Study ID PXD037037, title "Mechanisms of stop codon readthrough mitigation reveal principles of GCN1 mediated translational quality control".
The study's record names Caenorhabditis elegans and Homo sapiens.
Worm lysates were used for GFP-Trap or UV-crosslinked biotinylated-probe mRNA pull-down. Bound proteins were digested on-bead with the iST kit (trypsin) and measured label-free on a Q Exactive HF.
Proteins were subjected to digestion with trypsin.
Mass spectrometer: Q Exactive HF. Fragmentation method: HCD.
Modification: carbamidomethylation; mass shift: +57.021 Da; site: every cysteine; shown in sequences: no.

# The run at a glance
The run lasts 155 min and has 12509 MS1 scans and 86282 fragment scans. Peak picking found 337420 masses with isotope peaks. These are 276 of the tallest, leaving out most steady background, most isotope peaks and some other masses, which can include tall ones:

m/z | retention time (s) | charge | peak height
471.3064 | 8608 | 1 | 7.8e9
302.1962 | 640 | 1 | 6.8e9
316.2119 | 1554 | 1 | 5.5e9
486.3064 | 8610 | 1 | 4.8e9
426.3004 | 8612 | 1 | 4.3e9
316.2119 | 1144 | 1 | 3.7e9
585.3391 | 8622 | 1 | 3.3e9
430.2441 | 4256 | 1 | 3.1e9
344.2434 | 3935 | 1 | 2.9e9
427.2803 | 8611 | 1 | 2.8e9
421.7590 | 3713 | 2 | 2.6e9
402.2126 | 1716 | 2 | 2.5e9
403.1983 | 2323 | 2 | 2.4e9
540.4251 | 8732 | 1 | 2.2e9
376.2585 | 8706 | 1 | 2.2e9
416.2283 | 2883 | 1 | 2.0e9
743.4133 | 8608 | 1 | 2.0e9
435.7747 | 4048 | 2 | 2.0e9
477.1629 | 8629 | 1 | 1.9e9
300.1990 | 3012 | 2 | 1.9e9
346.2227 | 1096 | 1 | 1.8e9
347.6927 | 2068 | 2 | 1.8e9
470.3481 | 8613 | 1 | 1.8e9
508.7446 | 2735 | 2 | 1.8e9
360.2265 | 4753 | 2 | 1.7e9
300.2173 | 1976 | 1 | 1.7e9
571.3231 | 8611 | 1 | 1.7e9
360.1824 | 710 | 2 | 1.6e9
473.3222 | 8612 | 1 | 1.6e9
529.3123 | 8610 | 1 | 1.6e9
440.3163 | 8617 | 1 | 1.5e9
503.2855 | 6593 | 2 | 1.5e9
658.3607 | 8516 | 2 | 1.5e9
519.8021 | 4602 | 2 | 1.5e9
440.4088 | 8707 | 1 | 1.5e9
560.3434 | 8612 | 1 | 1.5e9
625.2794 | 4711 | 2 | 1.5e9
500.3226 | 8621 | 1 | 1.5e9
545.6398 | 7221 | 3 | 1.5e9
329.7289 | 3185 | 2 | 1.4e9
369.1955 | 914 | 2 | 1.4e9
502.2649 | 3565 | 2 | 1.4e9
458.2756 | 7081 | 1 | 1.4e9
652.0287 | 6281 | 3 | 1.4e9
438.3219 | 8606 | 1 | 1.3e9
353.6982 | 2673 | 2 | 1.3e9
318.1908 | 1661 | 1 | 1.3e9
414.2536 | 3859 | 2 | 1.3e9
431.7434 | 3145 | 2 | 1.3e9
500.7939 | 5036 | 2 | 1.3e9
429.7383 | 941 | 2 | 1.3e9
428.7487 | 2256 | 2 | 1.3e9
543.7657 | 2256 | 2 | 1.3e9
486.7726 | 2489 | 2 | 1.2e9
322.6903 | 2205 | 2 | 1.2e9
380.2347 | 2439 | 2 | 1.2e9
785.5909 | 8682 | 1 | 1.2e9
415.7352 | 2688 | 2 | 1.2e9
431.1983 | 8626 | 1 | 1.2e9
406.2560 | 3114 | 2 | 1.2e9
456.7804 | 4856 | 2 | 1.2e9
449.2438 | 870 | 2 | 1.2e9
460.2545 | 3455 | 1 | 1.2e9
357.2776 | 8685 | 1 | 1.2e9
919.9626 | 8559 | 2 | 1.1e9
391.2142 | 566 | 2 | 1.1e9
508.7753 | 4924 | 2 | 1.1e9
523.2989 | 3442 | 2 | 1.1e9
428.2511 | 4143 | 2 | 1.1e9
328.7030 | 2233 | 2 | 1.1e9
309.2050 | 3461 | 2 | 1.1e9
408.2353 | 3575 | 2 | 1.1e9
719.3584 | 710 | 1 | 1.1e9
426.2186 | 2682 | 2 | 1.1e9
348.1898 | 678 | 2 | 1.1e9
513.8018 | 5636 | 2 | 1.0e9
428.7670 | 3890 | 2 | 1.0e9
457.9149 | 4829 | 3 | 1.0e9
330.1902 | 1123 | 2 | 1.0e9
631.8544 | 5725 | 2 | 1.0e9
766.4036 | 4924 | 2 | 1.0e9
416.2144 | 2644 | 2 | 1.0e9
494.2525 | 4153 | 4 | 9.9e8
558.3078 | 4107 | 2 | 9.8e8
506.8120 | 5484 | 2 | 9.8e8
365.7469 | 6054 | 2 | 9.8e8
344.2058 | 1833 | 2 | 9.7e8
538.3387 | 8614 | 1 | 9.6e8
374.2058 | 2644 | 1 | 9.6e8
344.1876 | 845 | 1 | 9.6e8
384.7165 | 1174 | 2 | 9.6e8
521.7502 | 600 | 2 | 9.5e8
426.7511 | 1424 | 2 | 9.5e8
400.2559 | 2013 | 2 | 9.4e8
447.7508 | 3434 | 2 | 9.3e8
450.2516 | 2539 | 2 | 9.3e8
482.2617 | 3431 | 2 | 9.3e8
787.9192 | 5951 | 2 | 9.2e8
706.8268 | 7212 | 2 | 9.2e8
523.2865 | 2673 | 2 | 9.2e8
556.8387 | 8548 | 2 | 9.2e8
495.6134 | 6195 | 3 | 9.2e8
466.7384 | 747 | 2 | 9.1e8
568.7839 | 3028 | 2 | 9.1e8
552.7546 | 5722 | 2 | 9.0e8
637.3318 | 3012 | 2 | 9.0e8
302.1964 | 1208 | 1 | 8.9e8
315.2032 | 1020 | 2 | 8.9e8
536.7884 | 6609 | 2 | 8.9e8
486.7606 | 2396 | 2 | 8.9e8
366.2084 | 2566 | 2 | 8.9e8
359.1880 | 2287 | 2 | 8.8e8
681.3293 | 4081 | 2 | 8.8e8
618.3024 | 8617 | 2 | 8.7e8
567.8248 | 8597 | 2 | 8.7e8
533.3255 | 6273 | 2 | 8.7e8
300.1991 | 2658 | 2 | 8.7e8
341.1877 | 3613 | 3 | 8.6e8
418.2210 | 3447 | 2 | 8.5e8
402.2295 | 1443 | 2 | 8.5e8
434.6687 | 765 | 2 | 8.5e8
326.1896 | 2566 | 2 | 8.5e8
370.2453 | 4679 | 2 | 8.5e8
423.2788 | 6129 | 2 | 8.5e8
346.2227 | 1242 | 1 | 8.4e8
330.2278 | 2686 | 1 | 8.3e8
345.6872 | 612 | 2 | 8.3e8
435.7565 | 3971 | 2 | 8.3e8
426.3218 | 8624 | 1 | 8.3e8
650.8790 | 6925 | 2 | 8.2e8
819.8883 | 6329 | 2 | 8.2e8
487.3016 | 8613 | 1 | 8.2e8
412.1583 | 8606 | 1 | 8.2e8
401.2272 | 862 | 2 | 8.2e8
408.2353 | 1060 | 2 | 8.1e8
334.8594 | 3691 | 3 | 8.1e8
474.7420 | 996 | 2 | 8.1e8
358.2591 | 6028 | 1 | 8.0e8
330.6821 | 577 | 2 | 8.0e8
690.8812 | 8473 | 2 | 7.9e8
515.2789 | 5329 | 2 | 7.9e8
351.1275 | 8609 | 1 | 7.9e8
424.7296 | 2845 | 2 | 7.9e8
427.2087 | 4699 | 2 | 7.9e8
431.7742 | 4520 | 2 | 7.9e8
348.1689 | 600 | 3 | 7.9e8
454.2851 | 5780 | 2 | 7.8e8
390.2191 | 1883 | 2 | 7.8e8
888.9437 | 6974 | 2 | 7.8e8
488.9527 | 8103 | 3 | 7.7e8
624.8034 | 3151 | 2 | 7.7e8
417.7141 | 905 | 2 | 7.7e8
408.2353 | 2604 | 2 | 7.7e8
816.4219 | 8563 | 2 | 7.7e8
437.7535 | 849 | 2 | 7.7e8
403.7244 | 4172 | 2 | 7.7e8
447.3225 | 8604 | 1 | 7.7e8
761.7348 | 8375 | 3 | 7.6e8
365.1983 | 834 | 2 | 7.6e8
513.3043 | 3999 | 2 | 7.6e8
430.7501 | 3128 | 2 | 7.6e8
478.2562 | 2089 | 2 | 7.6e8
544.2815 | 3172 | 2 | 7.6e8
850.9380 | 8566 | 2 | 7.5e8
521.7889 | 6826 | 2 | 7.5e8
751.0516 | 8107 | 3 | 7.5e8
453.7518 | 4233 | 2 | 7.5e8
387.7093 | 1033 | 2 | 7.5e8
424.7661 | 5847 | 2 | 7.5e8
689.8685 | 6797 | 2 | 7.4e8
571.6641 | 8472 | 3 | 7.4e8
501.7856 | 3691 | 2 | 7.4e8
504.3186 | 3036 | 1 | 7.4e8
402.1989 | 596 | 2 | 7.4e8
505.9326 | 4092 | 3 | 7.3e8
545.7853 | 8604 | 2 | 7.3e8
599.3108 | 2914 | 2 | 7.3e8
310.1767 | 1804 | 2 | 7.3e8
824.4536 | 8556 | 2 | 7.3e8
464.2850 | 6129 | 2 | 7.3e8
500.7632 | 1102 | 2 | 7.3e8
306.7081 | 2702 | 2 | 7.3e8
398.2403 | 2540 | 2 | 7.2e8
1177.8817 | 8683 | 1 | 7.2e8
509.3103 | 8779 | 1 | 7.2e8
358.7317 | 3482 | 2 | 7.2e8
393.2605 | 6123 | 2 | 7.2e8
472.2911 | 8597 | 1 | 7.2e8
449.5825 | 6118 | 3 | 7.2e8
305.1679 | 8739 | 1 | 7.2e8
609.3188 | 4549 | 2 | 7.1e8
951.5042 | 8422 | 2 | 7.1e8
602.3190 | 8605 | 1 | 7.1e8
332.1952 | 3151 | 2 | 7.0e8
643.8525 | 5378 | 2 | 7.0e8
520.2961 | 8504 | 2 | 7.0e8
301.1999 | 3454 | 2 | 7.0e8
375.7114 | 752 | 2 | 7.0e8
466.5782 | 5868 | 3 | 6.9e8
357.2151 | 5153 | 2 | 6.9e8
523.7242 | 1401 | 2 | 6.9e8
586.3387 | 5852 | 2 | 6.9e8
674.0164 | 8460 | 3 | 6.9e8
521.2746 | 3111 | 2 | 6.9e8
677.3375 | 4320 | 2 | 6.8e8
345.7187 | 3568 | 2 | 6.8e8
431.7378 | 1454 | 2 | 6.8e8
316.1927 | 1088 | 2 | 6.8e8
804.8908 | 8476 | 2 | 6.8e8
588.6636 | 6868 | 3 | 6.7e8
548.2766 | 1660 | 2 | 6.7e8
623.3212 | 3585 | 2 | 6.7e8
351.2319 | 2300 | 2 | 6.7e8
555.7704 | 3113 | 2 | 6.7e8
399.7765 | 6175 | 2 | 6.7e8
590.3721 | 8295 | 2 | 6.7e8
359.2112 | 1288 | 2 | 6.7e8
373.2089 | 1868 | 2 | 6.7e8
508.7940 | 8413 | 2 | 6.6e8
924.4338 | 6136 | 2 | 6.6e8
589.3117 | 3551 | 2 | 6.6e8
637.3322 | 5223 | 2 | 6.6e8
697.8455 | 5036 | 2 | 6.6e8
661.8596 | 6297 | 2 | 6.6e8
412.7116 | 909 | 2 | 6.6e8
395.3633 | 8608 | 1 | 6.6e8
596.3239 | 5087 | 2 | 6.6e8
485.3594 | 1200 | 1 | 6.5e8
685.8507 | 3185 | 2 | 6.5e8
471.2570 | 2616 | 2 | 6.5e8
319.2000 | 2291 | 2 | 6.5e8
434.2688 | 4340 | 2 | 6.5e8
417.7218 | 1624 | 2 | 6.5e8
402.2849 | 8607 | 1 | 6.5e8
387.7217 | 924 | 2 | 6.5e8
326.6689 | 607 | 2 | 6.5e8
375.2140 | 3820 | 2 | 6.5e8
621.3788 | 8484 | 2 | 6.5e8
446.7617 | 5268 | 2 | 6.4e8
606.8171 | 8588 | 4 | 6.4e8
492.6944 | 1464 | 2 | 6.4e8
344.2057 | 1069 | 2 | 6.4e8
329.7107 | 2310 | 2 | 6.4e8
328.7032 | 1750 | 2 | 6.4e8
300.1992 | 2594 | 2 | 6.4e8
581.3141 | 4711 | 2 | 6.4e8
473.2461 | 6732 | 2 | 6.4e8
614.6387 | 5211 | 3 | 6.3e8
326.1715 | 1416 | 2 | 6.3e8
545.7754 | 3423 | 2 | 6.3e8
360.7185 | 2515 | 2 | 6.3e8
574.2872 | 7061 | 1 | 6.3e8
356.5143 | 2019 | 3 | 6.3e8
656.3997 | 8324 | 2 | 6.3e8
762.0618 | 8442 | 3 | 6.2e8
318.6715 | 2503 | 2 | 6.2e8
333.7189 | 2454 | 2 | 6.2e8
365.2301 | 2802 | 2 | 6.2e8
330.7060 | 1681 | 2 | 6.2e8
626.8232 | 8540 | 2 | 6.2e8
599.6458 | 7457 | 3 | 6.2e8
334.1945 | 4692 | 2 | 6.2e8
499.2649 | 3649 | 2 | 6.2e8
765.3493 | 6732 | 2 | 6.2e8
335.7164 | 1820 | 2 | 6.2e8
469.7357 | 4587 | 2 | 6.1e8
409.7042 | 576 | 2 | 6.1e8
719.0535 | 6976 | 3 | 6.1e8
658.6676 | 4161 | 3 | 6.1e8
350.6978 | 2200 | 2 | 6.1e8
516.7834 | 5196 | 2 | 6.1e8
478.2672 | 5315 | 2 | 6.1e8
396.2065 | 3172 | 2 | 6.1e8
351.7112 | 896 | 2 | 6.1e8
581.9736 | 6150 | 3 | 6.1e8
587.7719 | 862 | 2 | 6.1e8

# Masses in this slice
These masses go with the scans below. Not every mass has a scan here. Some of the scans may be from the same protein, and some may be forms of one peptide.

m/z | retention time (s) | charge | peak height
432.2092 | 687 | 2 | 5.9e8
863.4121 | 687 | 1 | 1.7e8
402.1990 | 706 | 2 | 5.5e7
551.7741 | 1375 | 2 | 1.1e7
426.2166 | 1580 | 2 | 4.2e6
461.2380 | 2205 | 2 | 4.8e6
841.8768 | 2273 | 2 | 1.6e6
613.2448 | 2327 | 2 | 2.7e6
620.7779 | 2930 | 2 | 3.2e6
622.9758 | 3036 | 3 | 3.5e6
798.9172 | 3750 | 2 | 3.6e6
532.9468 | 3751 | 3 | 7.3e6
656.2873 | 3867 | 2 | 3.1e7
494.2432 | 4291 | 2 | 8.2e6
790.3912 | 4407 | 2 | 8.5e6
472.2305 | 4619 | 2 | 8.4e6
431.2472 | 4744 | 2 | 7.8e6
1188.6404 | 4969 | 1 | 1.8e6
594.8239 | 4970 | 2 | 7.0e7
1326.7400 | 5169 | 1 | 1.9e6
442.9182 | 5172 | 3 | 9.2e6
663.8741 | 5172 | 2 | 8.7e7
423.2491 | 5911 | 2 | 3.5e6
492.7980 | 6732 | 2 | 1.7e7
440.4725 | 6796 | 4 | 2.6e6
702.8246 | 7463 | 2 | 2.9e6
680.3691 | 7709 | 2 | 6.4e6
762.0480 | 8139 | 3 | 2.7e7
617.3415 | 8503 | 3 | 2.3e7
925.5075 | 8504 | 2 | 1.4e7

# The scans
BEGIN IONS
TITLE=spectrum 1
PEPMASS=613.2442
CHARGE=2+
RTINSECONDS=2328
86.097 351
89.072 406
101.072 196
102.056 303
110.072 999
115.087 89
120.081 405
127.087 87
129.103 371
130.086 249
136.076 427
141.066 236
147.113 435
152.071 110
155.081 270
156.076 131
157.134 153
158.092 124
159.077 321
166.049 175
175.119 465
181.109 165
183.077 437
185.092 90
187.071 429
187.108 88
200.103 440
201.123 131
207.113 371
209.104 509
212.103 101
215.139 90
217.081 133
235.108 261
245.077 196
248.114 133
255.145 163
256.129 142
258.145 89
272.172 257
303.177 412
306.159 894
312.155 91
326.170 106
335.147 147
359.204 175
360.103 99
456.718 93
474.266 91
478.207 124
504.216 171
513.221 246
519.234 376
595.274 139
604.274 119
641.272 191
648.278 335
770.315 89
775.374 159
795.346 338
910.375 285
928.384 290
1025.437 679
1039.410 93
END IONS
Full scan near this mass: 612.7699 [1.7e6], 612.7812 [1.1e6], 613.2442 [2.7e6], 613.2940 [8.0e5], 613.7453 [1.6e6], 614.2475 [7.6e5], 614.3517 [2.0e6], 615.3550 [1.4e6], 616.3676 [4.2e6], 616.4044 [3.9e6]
Proposed sequence: ADEDFECSPR, probability 99%
From: Phosphatidylcholine:ceramide cholinephosphotransferase 1 (sms-1, Q9U3D4)
Peak identities: 175.119 y1 | 187.071 b2 | 120.081 imm F | 519.234 y4 | 795.346 y6 | 648.278 y5 | 159.077 a2 | 102.056 imm E | 910.375 y7 | 272.172 y2 | 359.204 y3 | 255.145 y2-NH3 | 158.092 y1-NH3 | 360.103 int DED | 1039.410 y8

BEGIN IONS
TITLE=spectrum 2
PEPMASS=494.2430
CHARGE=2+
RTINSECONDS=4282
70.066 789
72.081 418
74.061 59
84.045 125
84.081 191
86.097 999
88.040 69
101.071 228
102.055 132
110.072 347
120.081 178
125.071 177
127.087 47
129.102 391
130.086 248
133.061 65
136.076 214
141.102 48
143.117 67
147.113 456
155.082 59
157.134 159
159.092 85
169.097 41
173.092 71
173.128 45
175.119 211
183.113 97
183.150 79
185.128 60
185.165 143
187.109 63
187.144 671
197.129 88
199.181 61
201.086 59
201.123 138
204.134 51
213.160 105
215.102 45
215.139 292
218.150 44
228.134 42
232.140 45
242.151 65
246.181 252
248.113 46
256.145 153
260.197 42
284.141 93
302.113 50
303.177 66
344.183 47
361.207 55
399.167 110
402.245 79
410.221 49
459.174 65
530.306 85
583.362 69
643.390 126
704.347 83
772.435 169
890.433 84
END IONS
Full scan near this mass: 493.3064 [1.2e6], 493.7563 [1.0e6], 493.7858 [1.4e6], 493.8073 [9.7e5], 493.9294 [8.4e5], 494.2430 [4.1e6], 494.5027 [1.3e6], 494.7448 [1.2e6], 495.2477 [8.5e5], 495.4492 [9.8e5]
Proposed sequence: PWDVEDVK, probability 99%
From: Peptidase_M16 domain-containing protein (ucr-2.1, G5EDD1)
Peak identities: 70.066 imm P | 147.113 y1 | 72.081 imm V | 129.102 y1-H2O | 246.181 y2 | 130.086 y1-NH3 | 84.081 imm K-NH3 | 256.145 a2 | 102.055 imm E | 84.045 imm E-H2O | 399.167 b3 | 284.141 b2 | 159.092 imm W | 890.433 y7 | 704.347 y6 | 88.040 imm D | 459.174 int DVED | 361.207 y3 | 344.183 y3-NH3

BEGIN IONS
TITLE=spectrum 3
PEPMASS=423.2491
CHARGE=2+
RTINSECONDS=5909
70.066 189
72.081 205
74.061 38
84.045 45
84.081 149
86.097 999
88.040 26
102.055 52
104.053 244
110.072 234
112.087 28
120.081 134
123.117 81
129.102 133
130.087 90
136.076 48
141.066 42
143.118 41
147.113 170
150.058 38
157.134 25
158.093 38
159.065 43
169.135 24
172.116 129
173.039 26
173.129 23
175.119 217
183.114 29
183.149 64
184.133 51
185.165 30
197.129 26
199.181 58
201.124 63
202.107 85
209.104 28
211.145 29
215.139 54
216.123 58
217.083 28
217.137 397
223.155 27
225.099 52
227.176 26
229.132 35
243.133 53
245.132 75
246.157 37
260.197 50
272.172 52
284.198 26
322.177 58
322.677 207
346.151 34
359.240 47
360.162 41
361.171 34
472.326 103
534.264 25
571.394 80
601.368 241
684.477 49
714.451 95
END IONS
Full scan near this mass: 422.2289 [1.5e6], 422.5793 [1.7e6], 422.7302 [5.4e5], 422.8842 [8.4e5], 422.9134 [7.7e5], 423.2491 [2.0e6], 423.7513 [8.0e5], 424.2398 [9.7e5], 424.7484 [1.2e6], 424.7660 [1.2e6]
Proposed sequence: MLELLAR, probability 99%
From: Vacuolar protein sorting-associated protein 29 (vps-29, Q86D99)
Peak identities: 86.097 imm L/I | 217.137 a2 | 104.053 imm M | 601.368 y5 | 175.119 y1 | 472.326 y4 | 714.451 y6 | 245.132 b2 | 199.181 int LL-CO | 215.139 int LE-CO | 243.133 int LE | 102.055 imm E | 359.240 y3 | 84.045 imm E-H2O | 158.093 y1-NH3 | 246.157 y2 | 229.132 y2-NH3 | 112.087 imm R-NH3 | 227.176 int LL

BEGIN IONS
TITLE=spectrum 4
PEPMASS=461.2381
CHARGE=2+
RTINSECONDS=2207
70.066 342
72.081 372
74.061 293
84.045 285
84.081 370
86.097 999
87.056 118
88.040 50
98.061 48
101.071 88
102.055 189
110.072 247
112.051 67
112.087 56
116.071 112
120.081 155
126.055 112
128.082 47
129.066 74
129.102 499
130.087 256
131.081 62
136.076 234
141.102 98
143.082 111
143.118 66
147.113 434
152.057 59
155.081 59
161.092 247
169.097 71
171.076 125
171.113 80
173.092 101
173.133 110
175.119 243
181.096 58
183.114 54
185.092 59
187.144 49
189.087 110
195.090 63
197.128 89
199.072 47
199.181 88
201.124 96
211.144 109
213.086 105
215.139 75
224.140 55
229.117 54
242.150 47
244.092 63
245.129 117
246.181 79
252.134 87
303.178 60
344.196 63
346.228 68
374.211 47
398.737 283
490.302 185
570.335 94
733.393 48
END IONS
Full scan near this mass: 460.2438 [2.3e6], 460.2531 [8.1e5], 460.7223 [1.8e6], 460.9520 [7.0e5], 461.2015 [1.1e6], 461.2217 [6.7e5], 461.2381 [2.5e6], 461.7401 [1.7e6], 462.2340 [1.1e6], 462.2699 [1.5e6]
Proposed sequence: TSNEPFVK, probability 98%
From: Probable 26S proteasome non-ATPase regulatory subunit 9 (psmd-9, Q10920)
Peak identities: 129.102 y1-H2O | 147.113 y1 | 72.081 imm V | 84.081 imm K-NH3 | 70.066 imm P | 74.061 a1 | 84.045 imm E-H2O | 130.087 y1-NH3 | 161.092 a2 | 102.055 imm E | 490.302 y4 | 120.081 imm F | 171.076 b2-H2O | 87.056 imm N | 189.087 b2 | 246.181 y2 | 344.196 int PFV | 733.393 y6

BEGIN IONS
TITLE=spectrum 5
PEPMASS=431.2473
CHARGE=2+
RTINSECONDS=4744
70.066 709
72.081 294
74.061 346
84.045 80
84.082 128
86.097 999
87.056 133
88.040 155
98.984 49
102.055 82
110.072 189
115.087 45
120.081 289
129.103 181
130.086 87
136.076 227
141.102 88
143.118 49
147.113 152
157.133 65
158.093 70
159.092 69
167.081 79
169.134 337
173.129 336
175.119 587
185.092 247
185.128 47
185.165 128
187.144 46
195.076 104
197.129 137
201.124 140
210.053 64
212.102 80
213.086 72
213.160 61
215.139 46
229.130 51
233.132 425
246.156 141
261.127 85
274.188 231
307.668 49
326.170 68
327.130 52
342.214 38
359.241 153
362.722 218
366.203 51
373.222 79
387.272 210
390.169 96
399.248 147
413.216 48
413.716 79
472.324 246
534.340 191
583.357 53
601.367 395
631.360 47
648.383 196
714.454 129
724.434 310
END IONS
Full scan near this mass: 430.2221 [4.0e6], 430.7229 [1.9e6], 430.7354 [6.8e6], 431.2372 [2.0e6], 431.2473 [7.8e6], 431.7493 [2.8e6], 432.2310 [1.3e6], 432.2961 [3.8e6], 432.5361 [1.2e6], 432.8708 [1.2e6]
Against scan 3, the neutral mass is about 16.00 Da heavier. Recurring here: that scan's y1, y2, y3, y4, y5 and y6. Shifted by that mass: scan 3's b2 to 261.127.
Proposed sequence: M(ox)LELLAR, probability 99%
From: Vacuolar protein sorting-associated protein 29 (vps-29, Q86D99)
Peak identities: 86.097 imm L/I | 175.119 y1 | 233.132 a2 | 601.367 y5 | 472.324 y4 | 359.241 y3 | 399.248 parent-CH4SO++ | 246.156 y2 | 197.129 b2-CH4SO | 714.454 y6 | 390.169 b3 | 261.127 b2 | 102.055 imm E | 84.045 imm E-H2O | 158.093 y1-NH3 | 326.170 b3-CH4SO | 583.357 y5-H2O | 229.130 y2-NH3 | 342.214 y3-NH3
Probably co-isolated: DPNFLVR [z=2] - 213.086 b2 | 274.188 y2 | 327.130 b3 | 387.272 y3 | 534.340 y4 | 648.383 y5

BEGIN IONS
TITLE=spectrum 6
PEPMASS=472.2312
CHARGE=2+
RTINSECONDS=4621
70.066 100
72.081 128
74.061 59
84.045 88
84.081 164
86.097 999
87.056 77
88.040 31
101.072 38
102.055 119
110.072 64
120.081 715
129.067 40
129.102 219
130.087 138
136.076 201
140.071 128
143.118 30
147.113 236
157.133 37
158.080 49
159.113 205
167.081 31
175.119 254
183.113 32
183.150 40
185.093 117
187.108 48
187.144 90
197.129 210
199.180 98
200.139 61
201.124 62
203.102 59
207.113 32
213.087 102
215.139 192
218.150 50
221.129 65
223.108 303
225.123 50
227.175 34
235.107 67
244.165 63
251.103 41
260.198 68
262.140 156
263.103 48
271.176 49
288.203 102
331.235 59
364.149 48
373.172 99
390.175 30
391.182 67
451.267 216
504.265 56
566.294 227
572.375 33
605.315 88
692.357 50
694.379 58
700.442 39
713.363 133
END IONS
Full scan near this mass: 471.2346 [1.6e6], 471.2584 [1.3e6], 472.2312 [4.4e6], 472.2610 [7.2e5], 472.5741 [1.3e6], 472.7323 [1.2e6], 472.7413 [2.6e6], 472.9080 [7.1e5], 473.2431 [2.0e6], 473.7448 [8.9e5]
Proposed sequence: ETFDYLR, probability 90%
From: Vacuolar protein sorting-associated protein 29 (vps-29, Q86D99)
Peak identities: 86.097 imm L/I | 120.081 imm F | 175.119 y1 | 566.294 y4 | 451.267 y3 | 136.076 imm Y | 713.363 y5 | 102.055 a1 | 288.203 y2 | 213.087 b2-H2O | 84.045 imm E-H2O | 235.107 int FD-CO | 203.102 a2 | 74.061 imm T | 271.176 y2-NH3 | 364.149 int TFD | 263.103 int FD | 88.040 imm D

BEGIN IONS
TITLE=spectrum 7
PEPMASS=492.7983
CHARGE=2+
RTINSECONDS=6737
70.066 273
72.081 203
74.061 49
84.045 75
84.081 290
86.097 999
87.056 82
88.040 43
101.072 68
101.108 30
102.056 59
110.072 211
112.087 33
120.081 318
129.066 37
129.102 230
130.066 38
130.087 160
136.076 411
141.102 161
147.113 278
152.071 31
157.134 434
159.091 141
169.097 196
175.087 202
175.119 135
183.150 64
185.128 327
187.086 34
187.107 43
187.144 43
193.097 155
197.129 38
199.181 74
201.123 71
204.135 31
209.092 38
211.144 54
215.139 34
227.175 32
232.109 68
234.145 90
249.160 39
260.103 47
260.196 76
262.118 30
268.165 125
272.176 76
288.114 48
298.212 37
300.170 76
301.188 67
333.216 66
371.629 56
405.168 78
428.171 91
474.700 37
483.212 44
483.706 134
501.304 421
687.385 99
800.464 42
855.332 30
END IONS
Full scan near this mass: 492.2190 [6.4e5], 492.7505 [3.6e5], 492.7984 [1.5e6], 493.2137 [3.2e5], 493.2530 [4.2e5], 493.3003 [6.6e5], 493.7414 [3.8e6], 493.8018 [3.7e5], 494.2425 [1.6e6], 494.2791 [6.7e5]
Proposed sequence: ALLWPAVSK, probability 99%
From: Carboxylic ester hydrolase (cest-17, Q21266)
Peak identities: 86.097 imm L/I | 157.134 a2 | 501.304 y5 | 185.128 b2 | 84.081 imm K-NH3 | 147.113 y1 | 70.066 imm P | 129.102 y1-H2O | 72.081 imm V | 169.097 int PA | 141.102 int PA-CO | 130.087 y1-NH3 | 159.091 imm W | 268.165 int PAV | 687.385 y6 | 234.145 y2 | 300.170 int LW | 272.176 int LW-CO | 199.181 int LL-CO | 333.216 y3 | 187.107 int VS | 800.464 y7 | 298.212 b3 | 227.175 int LL | 101.108 imm K

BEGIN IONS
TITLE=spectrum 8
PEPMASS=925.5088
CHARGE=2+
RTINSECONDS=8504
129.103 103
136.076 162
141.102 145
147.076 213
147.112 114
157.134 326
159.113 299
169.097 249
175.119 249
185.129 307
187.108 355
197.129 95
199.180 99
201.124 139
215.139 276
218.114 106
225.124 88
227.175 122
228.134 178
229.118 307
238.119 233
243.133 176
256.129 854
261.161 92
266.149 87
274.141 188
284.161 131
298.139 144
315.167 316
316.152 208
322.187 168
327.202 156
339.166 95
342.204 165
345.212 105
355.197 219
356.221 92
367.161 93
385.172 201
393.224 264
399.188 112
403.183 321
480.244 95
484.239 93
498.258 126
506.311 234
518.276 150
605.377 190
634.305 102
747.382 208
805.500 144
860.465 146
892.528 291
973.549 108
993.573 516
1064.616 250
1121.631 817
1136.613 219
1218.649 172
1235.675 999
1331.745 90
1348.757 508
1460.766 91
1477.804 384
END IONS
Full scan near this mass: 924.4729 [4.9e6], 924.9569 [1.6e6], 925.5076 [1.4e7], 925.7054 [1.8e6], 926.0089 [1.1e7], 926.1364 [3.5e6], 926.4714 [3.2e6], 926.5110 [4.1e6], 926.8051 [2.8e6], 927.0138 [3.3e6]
Proposed sequence: VSSVELNGATSSIVLAFR, probability 99%
From: Peptidase_M16 domain-containing protein (ucr-2.1, G5EDD1)
Peak identities: 1235.675 y12 | 256.129 b3-H2O | 1121.631 y11 | 993.573 y9 | 1348.757 y13 | 1477.804 y14 | 187.108 b2 | 157.134 int LA-CO | 403.183 int SSVE | 229.118 int VE | 185.129 int LA | 159.113 a2 | 892.528 y8 | 215.139 int EL-CO | 393.224 y3 | 1064.616 y10 | 169.097 b2-H2O | 175.119 y1 | 506.311 y4 | 355.197 b4-H2O | 316.152 int SVE | 605.377 y5 | 274.141 b3 | 228.134 int LN | 243.133 int EL | 1218.649 y12-NH3 | 322.187 y2 | 342.204 int VEL | 805.500 y7 | 298.139 int SVE-H2O | 201.124 int SI | 484.239 b5-H2O | 1460.766 y14-NH3 | 225.124 int EL-H2O

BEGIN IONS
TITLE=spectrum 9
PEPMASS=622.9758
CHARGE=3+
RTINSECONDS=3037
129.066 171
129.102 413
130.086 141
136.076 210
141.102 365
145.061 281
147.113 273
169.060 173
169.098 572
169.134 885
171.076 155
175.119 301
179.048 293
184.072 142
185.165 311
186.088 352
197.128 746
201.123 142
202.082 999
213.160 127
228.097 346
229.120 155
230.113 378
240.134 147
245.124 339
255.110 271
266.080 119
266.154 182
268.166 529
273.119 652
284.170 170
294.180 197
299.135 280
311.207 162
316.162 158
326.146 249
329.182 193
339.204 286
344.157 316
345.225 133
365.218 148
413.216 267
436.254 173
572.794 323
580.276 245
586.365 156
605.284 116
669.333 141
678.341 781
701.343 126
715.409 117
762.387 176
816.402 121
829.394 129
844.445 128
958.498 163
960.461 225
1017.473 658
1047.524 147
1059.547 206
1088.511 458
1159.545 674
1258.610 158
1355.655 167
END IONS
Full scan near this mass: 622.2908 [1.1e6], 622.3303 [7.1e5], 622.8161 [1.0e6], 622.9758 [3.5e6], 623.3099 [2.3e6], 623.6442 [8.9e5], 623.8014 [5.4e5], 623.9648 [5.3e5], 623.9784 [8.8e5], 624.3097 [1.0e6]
Proposed sequence: LVCWVVSNWNPEHAR, probability 65%; else LDDLGRTVNECKATM(ox)K, probability 10%
The evidence is split between these peptides.
From: 4-galactosyl-N-acetylglucosaminide 3-alpha-L-fucosyltransferase 9 (FUT9, Q9Y231, Homo sapiens), if the peptide is right
Peak identities (top candidate): 185.165 a2 | 175.119 y1 | 1355.655 b11 | 958.498 b8 | 1258.610 b10 | 844.445 b7 | 213.160 b2 | 605.284 y10++

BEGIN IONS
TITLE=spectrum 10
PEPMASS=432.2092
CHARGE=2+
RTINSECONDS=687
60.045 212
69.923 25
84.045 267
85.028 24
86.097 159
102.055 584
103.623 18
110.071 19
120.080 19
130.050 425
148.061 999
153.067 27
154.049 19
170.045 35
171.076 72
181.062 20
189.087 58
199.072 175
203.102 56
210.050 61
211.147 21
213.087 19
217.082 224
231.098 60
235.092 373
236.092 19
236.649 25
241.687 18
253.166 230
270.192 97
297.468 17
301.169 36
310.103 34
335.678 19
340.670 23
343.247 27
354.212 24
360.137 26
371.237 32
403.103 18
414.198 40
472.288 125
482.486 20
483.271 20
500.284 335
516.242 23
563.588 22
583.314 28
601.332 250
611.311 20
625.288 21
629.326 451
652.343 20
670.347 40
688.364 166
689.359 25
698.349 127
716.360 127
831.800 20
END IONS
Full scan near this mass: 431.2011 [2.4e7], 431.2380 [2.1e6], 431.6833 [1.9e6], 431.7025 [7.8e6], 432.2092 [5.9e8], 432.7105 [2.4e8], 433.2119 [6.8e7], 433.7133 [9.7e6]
Proposed sequence: LRTEESE, probability 99%
From: 60S ribosomal protein L32 (rpl-32, Q22716)
Peak identities: 148.061 y1 | 102.055 imm E | 629.326 b5 | 130.050 y1-H2O | 235.092 y2 | 500.284 b4 | 84.045 imm E-H2O | 601.332 a5 | 253.166 b2-NH3 | 217.082 y2-H2O | 60.045 imm S | 688.364 a6 | 86.097 imm L/I | 698.349 b6-H2O | 716.360 b6 | 472.288 a4 | 270.192 b2 | 231.098 int TE | 203.102 int TE-CO | 371.237 b3 | 343.247 a3 | 360.137 int TEE | 354.212 b3-NH3 | 516.242 int RTEE | 611.311 b5-H2O | 213.087 int TE-H2O

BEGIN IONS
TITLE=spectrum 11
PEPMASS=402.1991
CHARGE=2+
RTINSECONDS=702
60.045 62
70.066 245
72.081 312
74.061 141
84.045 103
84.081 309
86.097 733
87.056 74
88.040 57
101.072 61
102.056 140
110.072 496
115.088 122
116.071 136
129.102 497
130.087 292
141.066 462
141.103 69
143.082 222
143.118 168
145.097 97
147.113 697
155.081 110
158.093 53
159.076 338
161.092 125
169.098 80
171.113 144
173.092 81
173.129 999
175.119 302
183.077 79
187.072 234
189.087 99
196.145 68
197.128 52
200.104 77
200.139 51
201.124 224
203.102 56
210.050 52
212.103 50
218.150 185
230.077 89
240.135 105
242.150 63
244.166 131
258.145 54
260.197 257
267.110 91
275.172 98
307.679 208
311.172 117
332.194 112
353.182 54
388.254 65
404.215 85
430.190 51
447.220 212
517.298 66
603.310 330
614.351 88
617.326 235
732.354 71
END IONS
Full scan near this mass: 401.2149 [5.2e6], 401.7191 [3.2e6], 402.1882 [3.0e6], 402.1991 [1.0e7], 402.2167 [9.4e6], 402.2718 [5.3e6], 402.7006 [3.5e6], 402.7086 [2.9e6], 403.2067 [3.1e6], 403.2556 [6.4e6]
Proposed sequence: ADGLDNAK, probability 99%
From: Peptidase_M16 domain-containing protein (ucr-2.1, G5EDD1)
Peak identities: 86.097 imm L/I | 147.113 y1 | 129.102 y1-H2O | 159.076 a2 | 84.081 imm K-NH3 | 130.087 y1-NH3 | 617.326 y6 | 187.072 b2 | 201.124 y2-NH3 | 447.220 y4 | 218.150 y2 | 332.194 y3 | 87.056 imm N | 732.354 y7 | 88.040 imm D | 430.190 y4-NH3 | 200.139 y2-H2O

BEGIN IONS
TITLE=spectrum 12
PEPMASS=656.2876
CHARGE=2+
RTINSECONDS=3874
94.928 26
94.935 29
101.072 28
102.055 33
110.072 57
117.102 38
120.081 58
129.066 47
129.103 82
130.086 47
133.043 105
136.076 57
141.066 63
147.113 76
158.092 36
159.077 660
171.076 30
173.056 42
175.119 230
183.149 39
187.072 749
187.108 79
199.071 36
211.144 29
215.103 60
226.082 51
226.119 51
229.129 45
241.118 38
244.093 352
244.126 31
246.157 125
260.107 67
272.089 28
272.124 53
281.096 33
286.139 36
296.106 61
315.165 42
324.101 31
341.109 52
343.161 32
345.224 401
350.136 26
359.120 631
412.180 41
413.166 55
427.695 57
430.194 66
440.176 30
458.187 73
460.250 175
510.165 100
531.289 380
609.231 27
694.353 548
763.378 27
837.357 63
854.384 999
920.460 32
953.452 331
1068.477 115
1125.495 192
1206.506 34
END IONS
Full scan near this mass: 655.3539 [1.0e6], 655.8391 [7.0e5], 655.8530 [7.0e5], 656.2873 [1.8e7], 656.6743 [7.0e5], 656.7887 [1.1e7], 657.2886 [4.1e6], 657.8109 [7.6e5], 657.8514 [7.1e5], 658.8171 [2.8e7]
Proposed sequence: DAGDVCYADVAR, probability 99%
From: Probable splicing factor, arginine/serine-rich 3 (rsp-3, Q9NEW6)
Peak identities: 854.384 y7 | 187.072 b2 | 159.077 a2 | 359.120 b4 | 694.353 y6 | 345.224 y3 | 531.289 y5 | 244.093 b3 | 953.452 y8 | 175.119 y1 | 1125.495 y10 | 460.250 y4 | 246.157 y2 | 1068.477 y9 | 133.043 imm C(cam) | 510.165 int CYAD | 187.108 int DV-CO | 458.187 b5 | 260.107 int VC | 430.194 a5 | 837.357 y7-NH3 | 296.106 int CY-CO | 215.103 int DV | 427.695 y7++ | 136.076 imm Y | 272.124 int GDV | 341.109 b4-H2O | 226.082 b3-H2O | 129.066 int AG | 229.129 y2-NH3 | 173.056 int GD | 286.139 int ADV | 158.092 y1-NH3 | 343.161 int AGDV | 324.101 int CY | 440.176 b5-H2O | 101.072 int AG-CO | 350.136 int YAD

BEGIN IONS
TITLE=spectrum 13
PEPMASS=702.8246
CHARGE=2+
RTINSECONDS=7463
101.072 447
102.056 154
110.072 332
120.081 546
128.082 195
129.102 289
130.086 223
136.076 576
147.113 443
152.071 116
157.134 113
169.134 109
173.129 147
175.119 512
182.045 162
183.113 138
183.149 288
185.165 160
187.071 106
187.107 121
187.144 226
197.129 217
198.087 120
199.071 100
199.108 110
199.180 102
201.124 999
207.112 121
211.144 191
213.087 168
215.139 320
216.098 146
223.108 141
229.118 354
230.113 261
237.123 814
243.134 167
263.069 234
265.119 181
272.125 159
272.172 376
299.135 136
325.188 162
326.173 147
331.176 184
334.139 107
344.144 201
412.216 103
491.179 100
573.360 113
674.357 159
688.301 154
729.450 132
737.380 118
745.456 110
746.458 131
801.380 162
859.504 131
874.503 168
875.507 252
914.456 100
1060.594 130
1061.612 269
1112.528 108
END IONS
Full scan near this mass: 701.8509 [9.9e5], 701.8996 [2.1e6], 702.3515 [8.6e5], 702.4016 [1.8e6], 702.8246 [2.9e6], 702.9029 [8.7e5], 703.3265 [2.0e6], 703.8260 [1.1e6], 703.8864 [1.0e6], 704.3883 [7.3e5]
Proposed sequence: DLDM(ox)LLM(diox)QSYK, probability 90%
From: 60S ribosomal protein L32 (rpl-32, Q22716)
Peak identities: 201.124 a2 | 136.076 imm Y | 101.072 imm Q | 147.113 y1 | 229.118 b2 | 129.102 y1-H2O | 130.086 y1-NH3 | 344.144 b3 | 801.380 y6 | 688.301 y5 | 1112.528 y9-CH4SO | 491.179 b4 | 914.456 y7

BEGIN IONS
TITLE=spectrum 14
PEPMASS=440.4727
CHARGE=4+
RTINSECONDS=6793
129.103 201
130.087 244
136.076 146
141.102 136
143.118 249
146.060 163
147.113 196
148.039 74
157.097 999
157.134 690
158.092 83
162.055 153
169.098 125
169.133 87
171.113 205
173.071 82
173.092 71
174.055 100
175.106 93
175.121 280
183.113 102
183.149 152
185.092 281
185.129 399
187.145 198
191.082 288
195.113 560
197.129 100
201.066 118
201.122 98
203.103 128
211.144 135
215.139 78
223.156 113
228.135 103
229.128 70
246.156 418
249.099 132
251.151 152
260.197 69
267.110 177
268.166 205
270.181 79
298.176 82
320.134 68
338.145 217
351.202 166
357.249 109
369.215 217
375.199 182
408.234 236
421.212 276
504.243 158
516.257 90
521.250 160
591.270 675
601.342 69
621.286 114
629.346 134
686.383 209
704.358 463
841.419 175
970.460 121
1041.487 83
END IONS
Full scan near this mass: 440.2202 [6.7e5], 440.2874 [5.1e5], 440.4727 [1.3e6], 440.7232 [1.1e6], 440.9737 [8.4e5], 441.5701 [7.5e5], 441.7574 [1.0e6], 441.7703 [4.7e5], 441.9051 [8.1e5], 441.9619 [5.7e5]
Proposed sequence: unknown

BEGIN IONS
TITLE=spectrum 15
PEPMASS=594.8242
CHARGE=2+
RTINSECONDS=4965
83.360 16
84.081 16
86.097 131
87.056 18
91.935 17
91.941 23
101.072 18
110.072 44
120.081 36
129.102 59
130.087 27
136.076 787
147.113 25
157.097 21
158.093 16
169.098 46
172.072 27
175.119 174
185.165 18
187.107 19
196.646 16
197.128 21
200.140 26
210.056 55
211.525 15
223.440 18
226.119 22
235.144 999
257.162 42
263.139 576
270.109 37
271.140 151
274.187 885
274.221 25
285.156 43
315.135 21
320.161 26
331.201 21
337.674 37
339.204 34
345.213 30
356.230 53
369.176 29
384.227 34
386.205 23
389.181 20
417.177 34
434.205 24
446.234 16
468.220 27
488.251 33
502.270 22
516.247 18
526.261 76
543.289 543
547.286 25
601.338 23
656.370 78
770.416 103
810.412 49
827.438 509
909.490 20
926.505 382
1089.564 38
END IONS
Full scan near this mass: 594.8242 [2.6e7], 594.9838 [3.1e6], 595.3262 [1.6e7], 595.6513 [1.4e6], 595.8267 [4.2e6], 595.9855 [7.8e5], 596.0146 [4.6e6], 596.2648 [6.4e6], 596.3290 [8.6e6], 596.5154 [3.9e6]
Proposed sequence: VYVGNLPGDVR, probability 99%
From: Probable splicing factor, arginine/serine-rich 3 (rsp-3, Q9NEW6)
Peak identities: 235.144 a2 | 274.187 y2 | 136.076 imm Y | 263.139 b2 | 543.289 y5 | 827.438 y8 | 926.505 y9 | 175.119 y1 | 271.140 int VGN | 86.097 imm L/I | 770.416 y7 | 656.370 y6 | 526.261 y5-NH3 | 129.102 int VG-CO | 810.412 y8-NH3 | 285.156 int GNL | 257.162 y2-NH3 | 1089.564 y10 | 270.109 int PGD | 384.227 int VGNL | 369.176 int PGDV | 172.072 int GN | 320.161 int YVG | 434.205 int YVGN | 157.097 int VG | 87.056 imm N | 516.247 b5-NH3 | 446.234 y4 | 158.093 y1-NH3

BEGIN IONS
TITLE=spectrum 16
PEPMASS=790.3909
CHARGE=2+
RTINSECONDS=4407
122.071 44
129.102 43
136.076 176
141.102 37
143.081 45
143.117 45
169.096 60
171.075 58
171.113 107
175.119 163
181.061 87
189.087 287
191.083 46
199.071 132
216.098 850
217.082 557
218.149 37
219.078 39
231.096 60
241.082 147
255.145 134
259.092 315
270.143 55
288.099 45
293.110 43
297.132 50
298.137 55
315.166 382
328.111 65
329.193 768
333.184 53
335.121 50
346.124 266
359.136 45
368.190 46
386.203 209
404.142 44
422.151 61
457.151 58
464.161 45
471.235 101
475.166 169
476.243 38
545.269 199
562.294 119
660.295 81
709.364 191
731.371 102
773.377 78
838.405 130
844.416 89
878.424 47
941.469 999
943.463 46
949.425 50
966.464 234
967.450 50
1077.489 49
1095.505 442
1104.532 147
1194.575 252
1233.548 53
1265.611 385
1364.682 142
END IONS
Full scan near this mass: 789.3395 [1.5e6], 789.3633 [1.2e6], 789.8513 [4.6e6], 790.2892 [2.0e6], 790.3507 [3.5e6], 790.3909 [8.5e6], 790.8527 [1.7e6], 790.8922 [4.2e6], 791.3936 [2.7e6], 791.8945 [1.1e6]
Proposed sequence: SQVAVEQEFGTASAR, probability 99%
From: Carboxylic ester hydrolase (cest-17, Q21266)
Peak identities: 216.098 b2 | 1095.505 y10 | 1265.611 y12 | 315.166 b3 | 1194.575 y11 | 966.464 y9 | 386.203 b4 | 545.269 y6-NH3 | 709.364 y7 | 175.119 y1 | 1364.682 y13 | 199.071 b2-NH3 | 838.405 y8 | 562.294 y6 | 171.113 int VA | 298.137 b3-NH3 | 333.184 y3 | 1077.489 y10-H2O | 368.190 b4-H2O | 143.117 int VA-CO

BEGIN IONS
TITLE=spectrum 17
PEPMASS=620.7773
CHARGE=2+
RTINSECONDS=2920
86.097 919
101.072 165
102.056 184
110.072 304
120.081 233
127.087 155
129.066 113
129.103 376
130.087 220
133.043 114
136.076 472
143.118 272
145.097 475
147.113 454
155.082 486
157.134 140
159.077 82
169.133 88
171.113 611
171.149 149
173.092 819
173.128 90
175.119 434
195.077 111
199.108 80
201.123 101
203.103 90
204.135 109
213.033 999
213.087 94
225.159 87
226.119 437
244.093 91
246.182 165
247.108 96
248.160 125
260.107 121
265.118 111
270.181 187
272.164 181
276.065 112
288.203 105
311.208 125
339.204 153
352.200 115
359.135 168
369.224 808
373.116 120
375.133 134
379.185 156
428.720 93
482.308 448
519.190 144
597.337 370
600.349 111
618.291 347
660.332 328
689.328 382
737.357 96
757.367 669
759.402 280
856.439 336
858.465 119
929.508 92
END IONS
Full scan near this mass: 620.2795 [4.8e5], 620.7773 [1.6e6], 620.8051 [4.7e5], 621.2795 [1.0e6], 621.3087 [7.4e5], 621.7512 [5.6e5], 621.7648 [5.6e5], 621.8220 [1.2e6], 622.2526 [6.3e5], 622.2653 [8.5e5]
Proposed sequence: no confident match

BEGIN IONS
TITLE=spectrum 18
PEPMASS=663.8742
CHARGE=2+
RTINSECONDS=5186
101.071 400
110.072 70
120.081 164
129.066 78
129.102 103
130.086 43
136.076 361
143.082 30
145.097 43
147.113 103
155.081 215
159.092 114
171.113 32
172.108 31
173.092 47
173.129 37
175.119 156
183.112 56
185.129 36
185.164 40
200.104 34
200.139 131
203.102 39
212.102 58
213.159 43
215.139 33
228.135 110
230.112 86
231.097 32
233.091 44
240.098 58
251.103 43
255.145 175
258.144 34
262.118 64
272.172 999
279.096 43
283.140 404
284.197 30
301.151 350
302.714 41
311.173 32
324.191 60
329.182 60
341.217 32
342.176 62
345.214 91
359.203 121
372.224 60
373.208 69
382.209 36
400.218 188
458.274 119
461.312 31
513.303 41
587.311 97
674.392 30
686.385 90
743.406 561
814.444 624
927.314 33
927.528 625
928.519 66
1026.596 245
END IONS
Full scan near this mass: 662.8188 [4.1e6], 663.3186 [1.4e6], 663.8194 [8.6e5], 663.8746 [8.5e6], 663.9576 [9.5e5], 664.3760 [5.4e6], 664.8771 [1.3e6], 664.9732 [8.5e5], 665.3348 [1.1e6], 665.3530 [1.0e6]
Proposed sequence: ATQVLAGVEVSPR, probability 99%
From: Peptidase_M16 domain-containing protein (ucr-2.1, G5EDD1)
Peak identities: 272.172 y2 | 927.528 y9 | 814.444 y8 | 743.406 y7 | 283.140 b3-H2O | 101.071 imm Q | 301.151 b3 | 1026.596 y10 | 155.081 b2-H2O | 400.218 b4 | 255.145 y2-NH3 | 175.119 y1 | 200.139 int QV-CO | 359.203 y3 | 458.274 y4 | 228.135 int QV | 587.311 y5 | 686.385 y6 | 230.112 int TQ | 129.066 int AG | 342.176 y3-NH3 | 372.224 a4 | 329.182 int TQV | 212.102 int TQ-H2O | 173.092 b2 | 145.097 a2 | 213.159 int VL | 513.303 b5 | 185.164 int VL-CO | 382.209 b4-H2O | 185.129 int LA | 341.217 int QVL | 311.173 int TQV-H2O | 284.197 int VLA

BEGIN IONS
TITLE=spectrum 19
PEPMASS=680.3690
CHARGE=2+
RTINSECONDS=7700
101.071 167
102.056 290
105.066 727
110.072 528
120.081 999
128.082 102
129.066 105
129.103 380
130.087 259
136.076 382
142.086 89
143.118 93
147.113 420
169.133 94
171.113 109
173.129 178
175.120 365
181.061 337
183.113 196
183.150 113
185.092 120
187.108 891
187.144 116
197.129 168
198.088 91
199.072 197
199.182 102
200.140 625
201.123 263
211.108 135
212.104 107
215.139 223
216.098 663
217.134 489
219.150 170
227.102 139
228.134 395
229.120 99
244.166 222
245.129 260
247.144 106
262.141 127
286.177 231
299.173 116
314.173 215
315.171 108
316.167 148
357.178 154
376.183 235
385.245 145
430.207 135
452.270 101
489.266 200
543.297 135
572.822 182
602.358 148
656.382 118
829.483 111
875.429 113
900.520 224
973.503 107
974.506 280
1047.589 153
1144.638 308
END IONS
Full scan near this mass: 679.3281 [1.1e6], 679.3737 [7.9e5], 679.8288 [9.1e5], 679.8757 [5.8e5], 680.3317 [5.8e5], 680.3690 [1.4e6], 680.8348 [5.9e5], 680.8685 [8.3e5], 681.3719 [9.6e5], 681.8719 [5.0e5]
Proposed sequence: SQPFANLLLNDK, probability 99%
From: Carboxylic ester hydrolase (cest-17, Q21266)
Peak identities: 120.081 imm F | 216.098 b2 | 147.113 y1 | 129.103 y1-H2O | 1144.638 y10 | 130.087 y1-NH3 | 376.183 y3 | 900.520 y8 | 489.266 y4 | 199.072 b2-NH3 | 572.822 y10++ | 101.071 imm Q | 1047.589 y9 | 602.358 y5 | 316.167 int PFA | 430.207 int PFAN | 543.297 int PFANL | 262.141 y2 | 656.382 int PFANLL | 299.173 int ANL | 829.483 y7 | 198.088 b2-H2O

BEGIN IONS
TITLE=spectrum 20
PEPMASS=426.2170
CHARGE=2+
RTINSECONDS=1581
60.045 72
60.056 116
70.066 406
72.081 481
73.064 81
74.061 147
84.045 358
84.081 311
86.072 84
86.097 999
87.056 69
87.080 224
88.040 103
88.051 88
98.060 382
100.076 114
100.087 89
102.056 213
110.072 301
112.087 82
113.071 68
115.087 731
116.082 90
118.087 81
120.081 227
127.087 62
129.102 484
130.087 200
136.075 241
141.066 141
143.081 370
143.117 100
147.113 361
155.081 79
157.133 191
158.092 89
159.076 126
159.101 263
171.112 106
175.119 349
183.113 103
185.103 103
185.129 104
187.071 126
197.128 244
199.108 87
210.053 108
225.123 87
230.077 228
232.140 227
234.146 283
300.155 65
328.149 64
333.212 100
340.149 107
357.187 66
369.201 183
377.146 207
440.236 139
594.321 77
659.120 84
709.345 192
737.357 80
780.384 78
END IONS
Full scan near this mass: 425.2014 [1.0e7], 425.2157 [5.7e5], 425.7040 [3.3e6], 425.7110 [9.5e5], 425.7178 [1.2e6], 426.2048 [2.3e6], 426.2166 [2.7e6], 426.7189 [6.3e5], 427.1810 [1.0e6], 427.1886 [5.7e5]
Proposed sequence: AADNFVSK, probability 99%
From: Carboxylic ester hydrolase (cest-17, Q21266)
Peak identities: 115.087 a2 | 129.102 y1-H2O | 72.081 imm V | 143.081 b2 | 147.113 y1 | 84.081 imm K-NH3 | 234.146 y2 | 120.081 imm F | 377.146 int DNF | 130.087 y1-NH3 | 709.345 y6 | 88.040 imm D | 333.212 y3 | 780.384 y7 | 594.321 y5 | 60.045 imm S | 87.056 imm N

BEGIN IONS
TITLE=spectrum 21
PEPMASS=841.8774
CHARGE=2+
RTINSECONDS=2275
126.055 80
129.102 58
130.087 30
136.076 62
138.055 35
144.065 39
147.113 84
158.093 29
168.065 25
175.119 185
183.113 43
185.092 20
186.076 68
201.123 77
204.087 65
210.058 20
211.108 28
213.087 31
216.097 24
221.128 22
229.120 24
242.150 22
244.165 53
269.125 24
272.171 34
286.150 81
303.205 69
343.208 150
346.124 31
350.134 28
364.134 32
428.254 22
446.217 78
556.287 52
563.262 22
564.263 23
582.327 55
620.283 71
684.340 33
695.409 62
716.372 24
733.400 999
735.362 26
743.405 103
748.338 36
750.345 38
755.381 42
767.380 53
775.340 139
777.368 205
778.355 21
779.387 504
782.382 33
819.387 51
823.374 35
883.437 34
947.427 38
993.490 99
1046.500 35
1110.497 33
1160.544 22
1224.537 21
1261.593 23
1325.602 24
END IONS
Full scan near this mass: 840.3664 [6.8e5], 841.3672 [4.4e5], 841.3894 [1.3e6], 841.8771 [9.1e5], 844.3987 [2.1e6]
Proposed sequence: EVETNYQAQGPSGM(ox)R, probability 99%
From: DUF19 domain-containing protein (nspg-13, Q95Y28)
Peak identities: 777.368 y14++ | 175.119 y1 | 201.123 a2 | 620.283 y6 | 136.076 imm Y | 556.287 y6-CH4SO | 819.387 y8 | 755.381 y8-CH4SO | 947.427 y9 | 748.338 y7 | 1046.500 y10-CH4SO | 883.437 y9-CH4SO | 684.340 y7-CH4SO | 1110.497 y10 | 158.093 y1-NH3 | 211.108 b2-H2O | 229.120 b2 | 1325.602 y12 | 1261.593 y12-CH4SO | 563.262 y5 | 1160.544 y11-CH4SO | 1224.537 y11

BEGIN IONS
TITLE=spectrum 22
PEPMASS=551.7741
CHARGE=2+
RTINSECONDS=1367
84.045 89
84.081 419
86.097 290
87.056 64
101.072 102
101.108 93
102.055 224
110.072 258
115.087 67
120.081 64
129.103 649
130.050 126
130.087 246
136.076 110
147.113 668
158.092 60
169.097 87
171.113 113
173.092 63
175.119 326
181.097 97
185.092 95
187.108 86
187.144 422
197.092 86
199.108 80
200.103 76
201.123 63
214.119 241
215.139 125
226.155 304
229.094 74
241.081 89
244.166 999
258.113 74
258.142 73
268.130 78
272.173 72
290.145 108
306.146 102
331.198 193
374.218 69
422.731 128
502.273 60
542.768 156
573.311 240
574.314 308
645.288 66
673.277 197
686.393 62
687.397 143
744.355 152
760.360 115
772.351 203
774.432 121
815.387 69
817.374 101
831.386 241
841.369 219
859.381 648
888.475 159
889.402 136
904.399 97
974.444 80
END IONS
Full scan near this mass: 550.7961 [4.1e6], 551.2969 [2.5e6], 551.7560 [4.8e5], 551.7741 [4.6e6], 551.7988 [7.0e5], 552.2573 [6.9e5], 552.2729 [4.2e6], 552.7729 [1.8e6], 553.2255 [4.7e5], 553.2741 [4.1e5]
Proposed sequence: VSTAQQDEPK, probability 75%
From: Carboxylic ester hydrolase (ace-3, O61459), if the peptide is right
Peak identities: 244.166 y2 | 147.113 y1 | 129.103 y1-H2O | 859.381 b8 | 84.081 imm K-NH3 | 226.155 y2-H2O | 130.087 y1-NH3 | 831.386 a8 | 102.055 imm E | 841.369 b8-H2O | 542.768 parent-H2O++ | 744.355 y6 | 101.072 imm Q | 101.108 imm K | 84.045 imm E-H2O | 169.097 b2-H2O | 187.108 b2 | 815.387 y7

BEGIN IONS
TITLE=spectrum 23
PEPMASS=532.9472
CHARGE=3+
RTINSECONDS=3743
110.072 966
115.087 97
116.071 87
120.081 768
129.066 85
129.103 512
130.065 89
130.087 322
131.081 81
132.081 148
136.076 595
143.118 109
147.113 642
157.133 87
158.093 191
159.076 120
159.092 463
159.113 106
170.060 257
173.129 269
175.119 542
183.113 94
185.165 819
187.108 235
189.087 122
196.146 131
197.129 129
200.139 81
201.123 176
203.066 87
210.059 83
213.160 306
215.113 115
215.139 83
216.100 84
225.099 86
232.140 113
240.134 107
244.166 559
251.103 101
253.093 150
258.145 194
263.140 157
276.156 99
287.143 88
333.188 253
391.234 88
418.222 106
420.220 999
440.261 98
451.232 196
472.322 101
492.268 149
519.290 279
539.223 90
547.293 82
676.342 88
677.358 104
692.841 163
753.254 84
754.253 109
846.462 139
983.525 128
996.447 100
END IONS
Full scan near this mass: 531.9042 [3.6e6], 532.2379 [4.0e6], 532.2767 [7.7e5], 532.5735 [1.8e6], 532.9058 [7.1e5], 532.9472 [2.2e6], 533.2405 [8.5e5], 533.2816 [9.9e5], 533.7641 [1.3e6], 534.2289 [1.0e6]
Proposed sequence: VLSDAQHASEVALEK, probability 85%
From: Peptidase_M16 domain-containing protein (ucr-2.1, G5EDD1)
Peak identities: 110.072 imm H | 185.165 a2 | 147.113 y1 | 129.103 y1-H2O | 130.087 y1-NH3 | 213.160 b2 | 258.145 y2-H2O | 692.841 y13++ | 492.268 y9++ | 846.462 y8 | 983.525 y9 | 276.156 y2 | 547.293 y10-H2O++

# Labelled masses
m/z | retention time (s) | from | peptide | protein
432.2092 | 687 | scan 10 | LRTEESE | rpl-32
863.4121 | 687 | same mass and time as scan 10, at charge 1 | LRTEESE | rpl-32
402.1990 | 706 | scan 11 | ADGLDNAK | ucr-2.1
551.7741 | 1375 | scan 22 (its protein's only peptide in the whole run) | VSTAQQDEPK (uncertain) | ace-3, if the peptide is right (rests on one peptide)
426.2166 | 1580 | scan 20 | AADNFVSK | cest-17
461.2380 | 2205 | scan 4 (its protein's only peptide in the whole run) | TSNEPFVK | psmd-9 (rests on one peptide)
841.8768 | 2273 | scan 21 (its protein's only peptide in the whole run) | EVETNYQAQGPSGM(ox)R | nspg-13 (rests on one peptide)
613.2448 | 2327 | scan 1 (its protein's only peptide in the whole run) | ADEDFECSPR | sms-1 (rests on one peptide)
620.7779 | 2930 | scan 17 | unknown | -
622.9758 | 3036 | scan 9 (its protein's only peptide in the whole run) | LVCWVVSNWNPEHAR (uncertain) | FUT9, if the peptide is right (rests on one peptide)
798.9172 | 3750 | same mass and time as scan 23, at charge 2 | VLSDAQHASEVALEK | ucr-2.1
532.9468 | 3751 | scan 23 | VLSDAQHASEVALEK | ucr-2.1
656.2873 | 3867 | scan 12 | DAGDVCYADVAR | rsp-3
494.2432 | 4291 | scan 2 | PWDVEDVK | ucr-2.1
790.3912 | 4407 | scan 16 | SQVAVEQEFGTASAR | cest-17
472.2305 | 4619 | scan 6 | ETFDYLR | vps-29
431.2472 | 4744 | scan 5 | M(ox)LELLAR | vps-29
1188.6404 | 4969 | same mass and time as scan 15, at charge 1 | VYVGNLPGDVR | rsp-3
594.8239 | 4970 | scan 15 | VYVGNLPGDVR | rsp-3
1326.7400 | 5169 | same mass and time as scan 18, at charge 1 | ATQVLAGVEVSPR | ucr-2.1
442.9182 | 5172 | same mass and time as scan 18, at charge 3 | ATQVLAGVEVSPR | ucr-2.1
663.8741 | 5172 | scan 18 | ATQVLAGVEVSPR | ucr-2.1
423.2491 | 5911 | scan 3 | MLELLAR | vps-29
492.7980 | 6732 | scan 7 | ALLWPAVSK | cest-17
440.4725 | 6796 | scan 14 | unknown | -
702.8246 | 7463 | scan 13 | DLDM(ox)LLM(diox)QSYK | rpl-32
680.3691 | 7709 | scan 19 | SQPFANLLLNDK | cest-17
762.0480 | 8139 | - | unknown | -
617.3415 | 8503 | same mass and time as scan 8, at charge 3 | VSSVELNGATSSIVLAFR | ucr-2.1
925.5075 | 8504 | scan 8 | VSSVELNGATSSIVLAFR | ucr-2.1

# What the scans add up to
- Scans 2, 8, 11, 18 and 23: 5 peptides of Peptidase_M16 domain-containing protein (ucr-2.1, G5EDD1). These scans cover residues 50-67, 148-155, 341-348 and 355-382 of its 424 residues.
- Scans 3, 5 and 6: 2 peptides of Vacuolar protein sorting-associated protein 29 (vps-29, Q86D99). These scans cover residues 48-54 and 103-109 of its 191 residues.
- Scans 7, 16, 19 and 20: 4 peptides of Carboxylic ester hydrolase (cest-17, Q21266). These scans cover residues 144-151, 371-385 and 507-527 of its 571 residues.
- Scans 10 and 13: 2 peptides of 60S ribosomal protein L32 (rpl-32, Q22716). These scans cover residues 83-93 and 128-134 of its 134 residues.
- Scans 12 and 15: 2 peptides of Probable splicing factor, arginine/serine-rich 3 (rsp-3, Q9NEW6). These scans cover residues 11-21 and 145-156 of its 258 residues.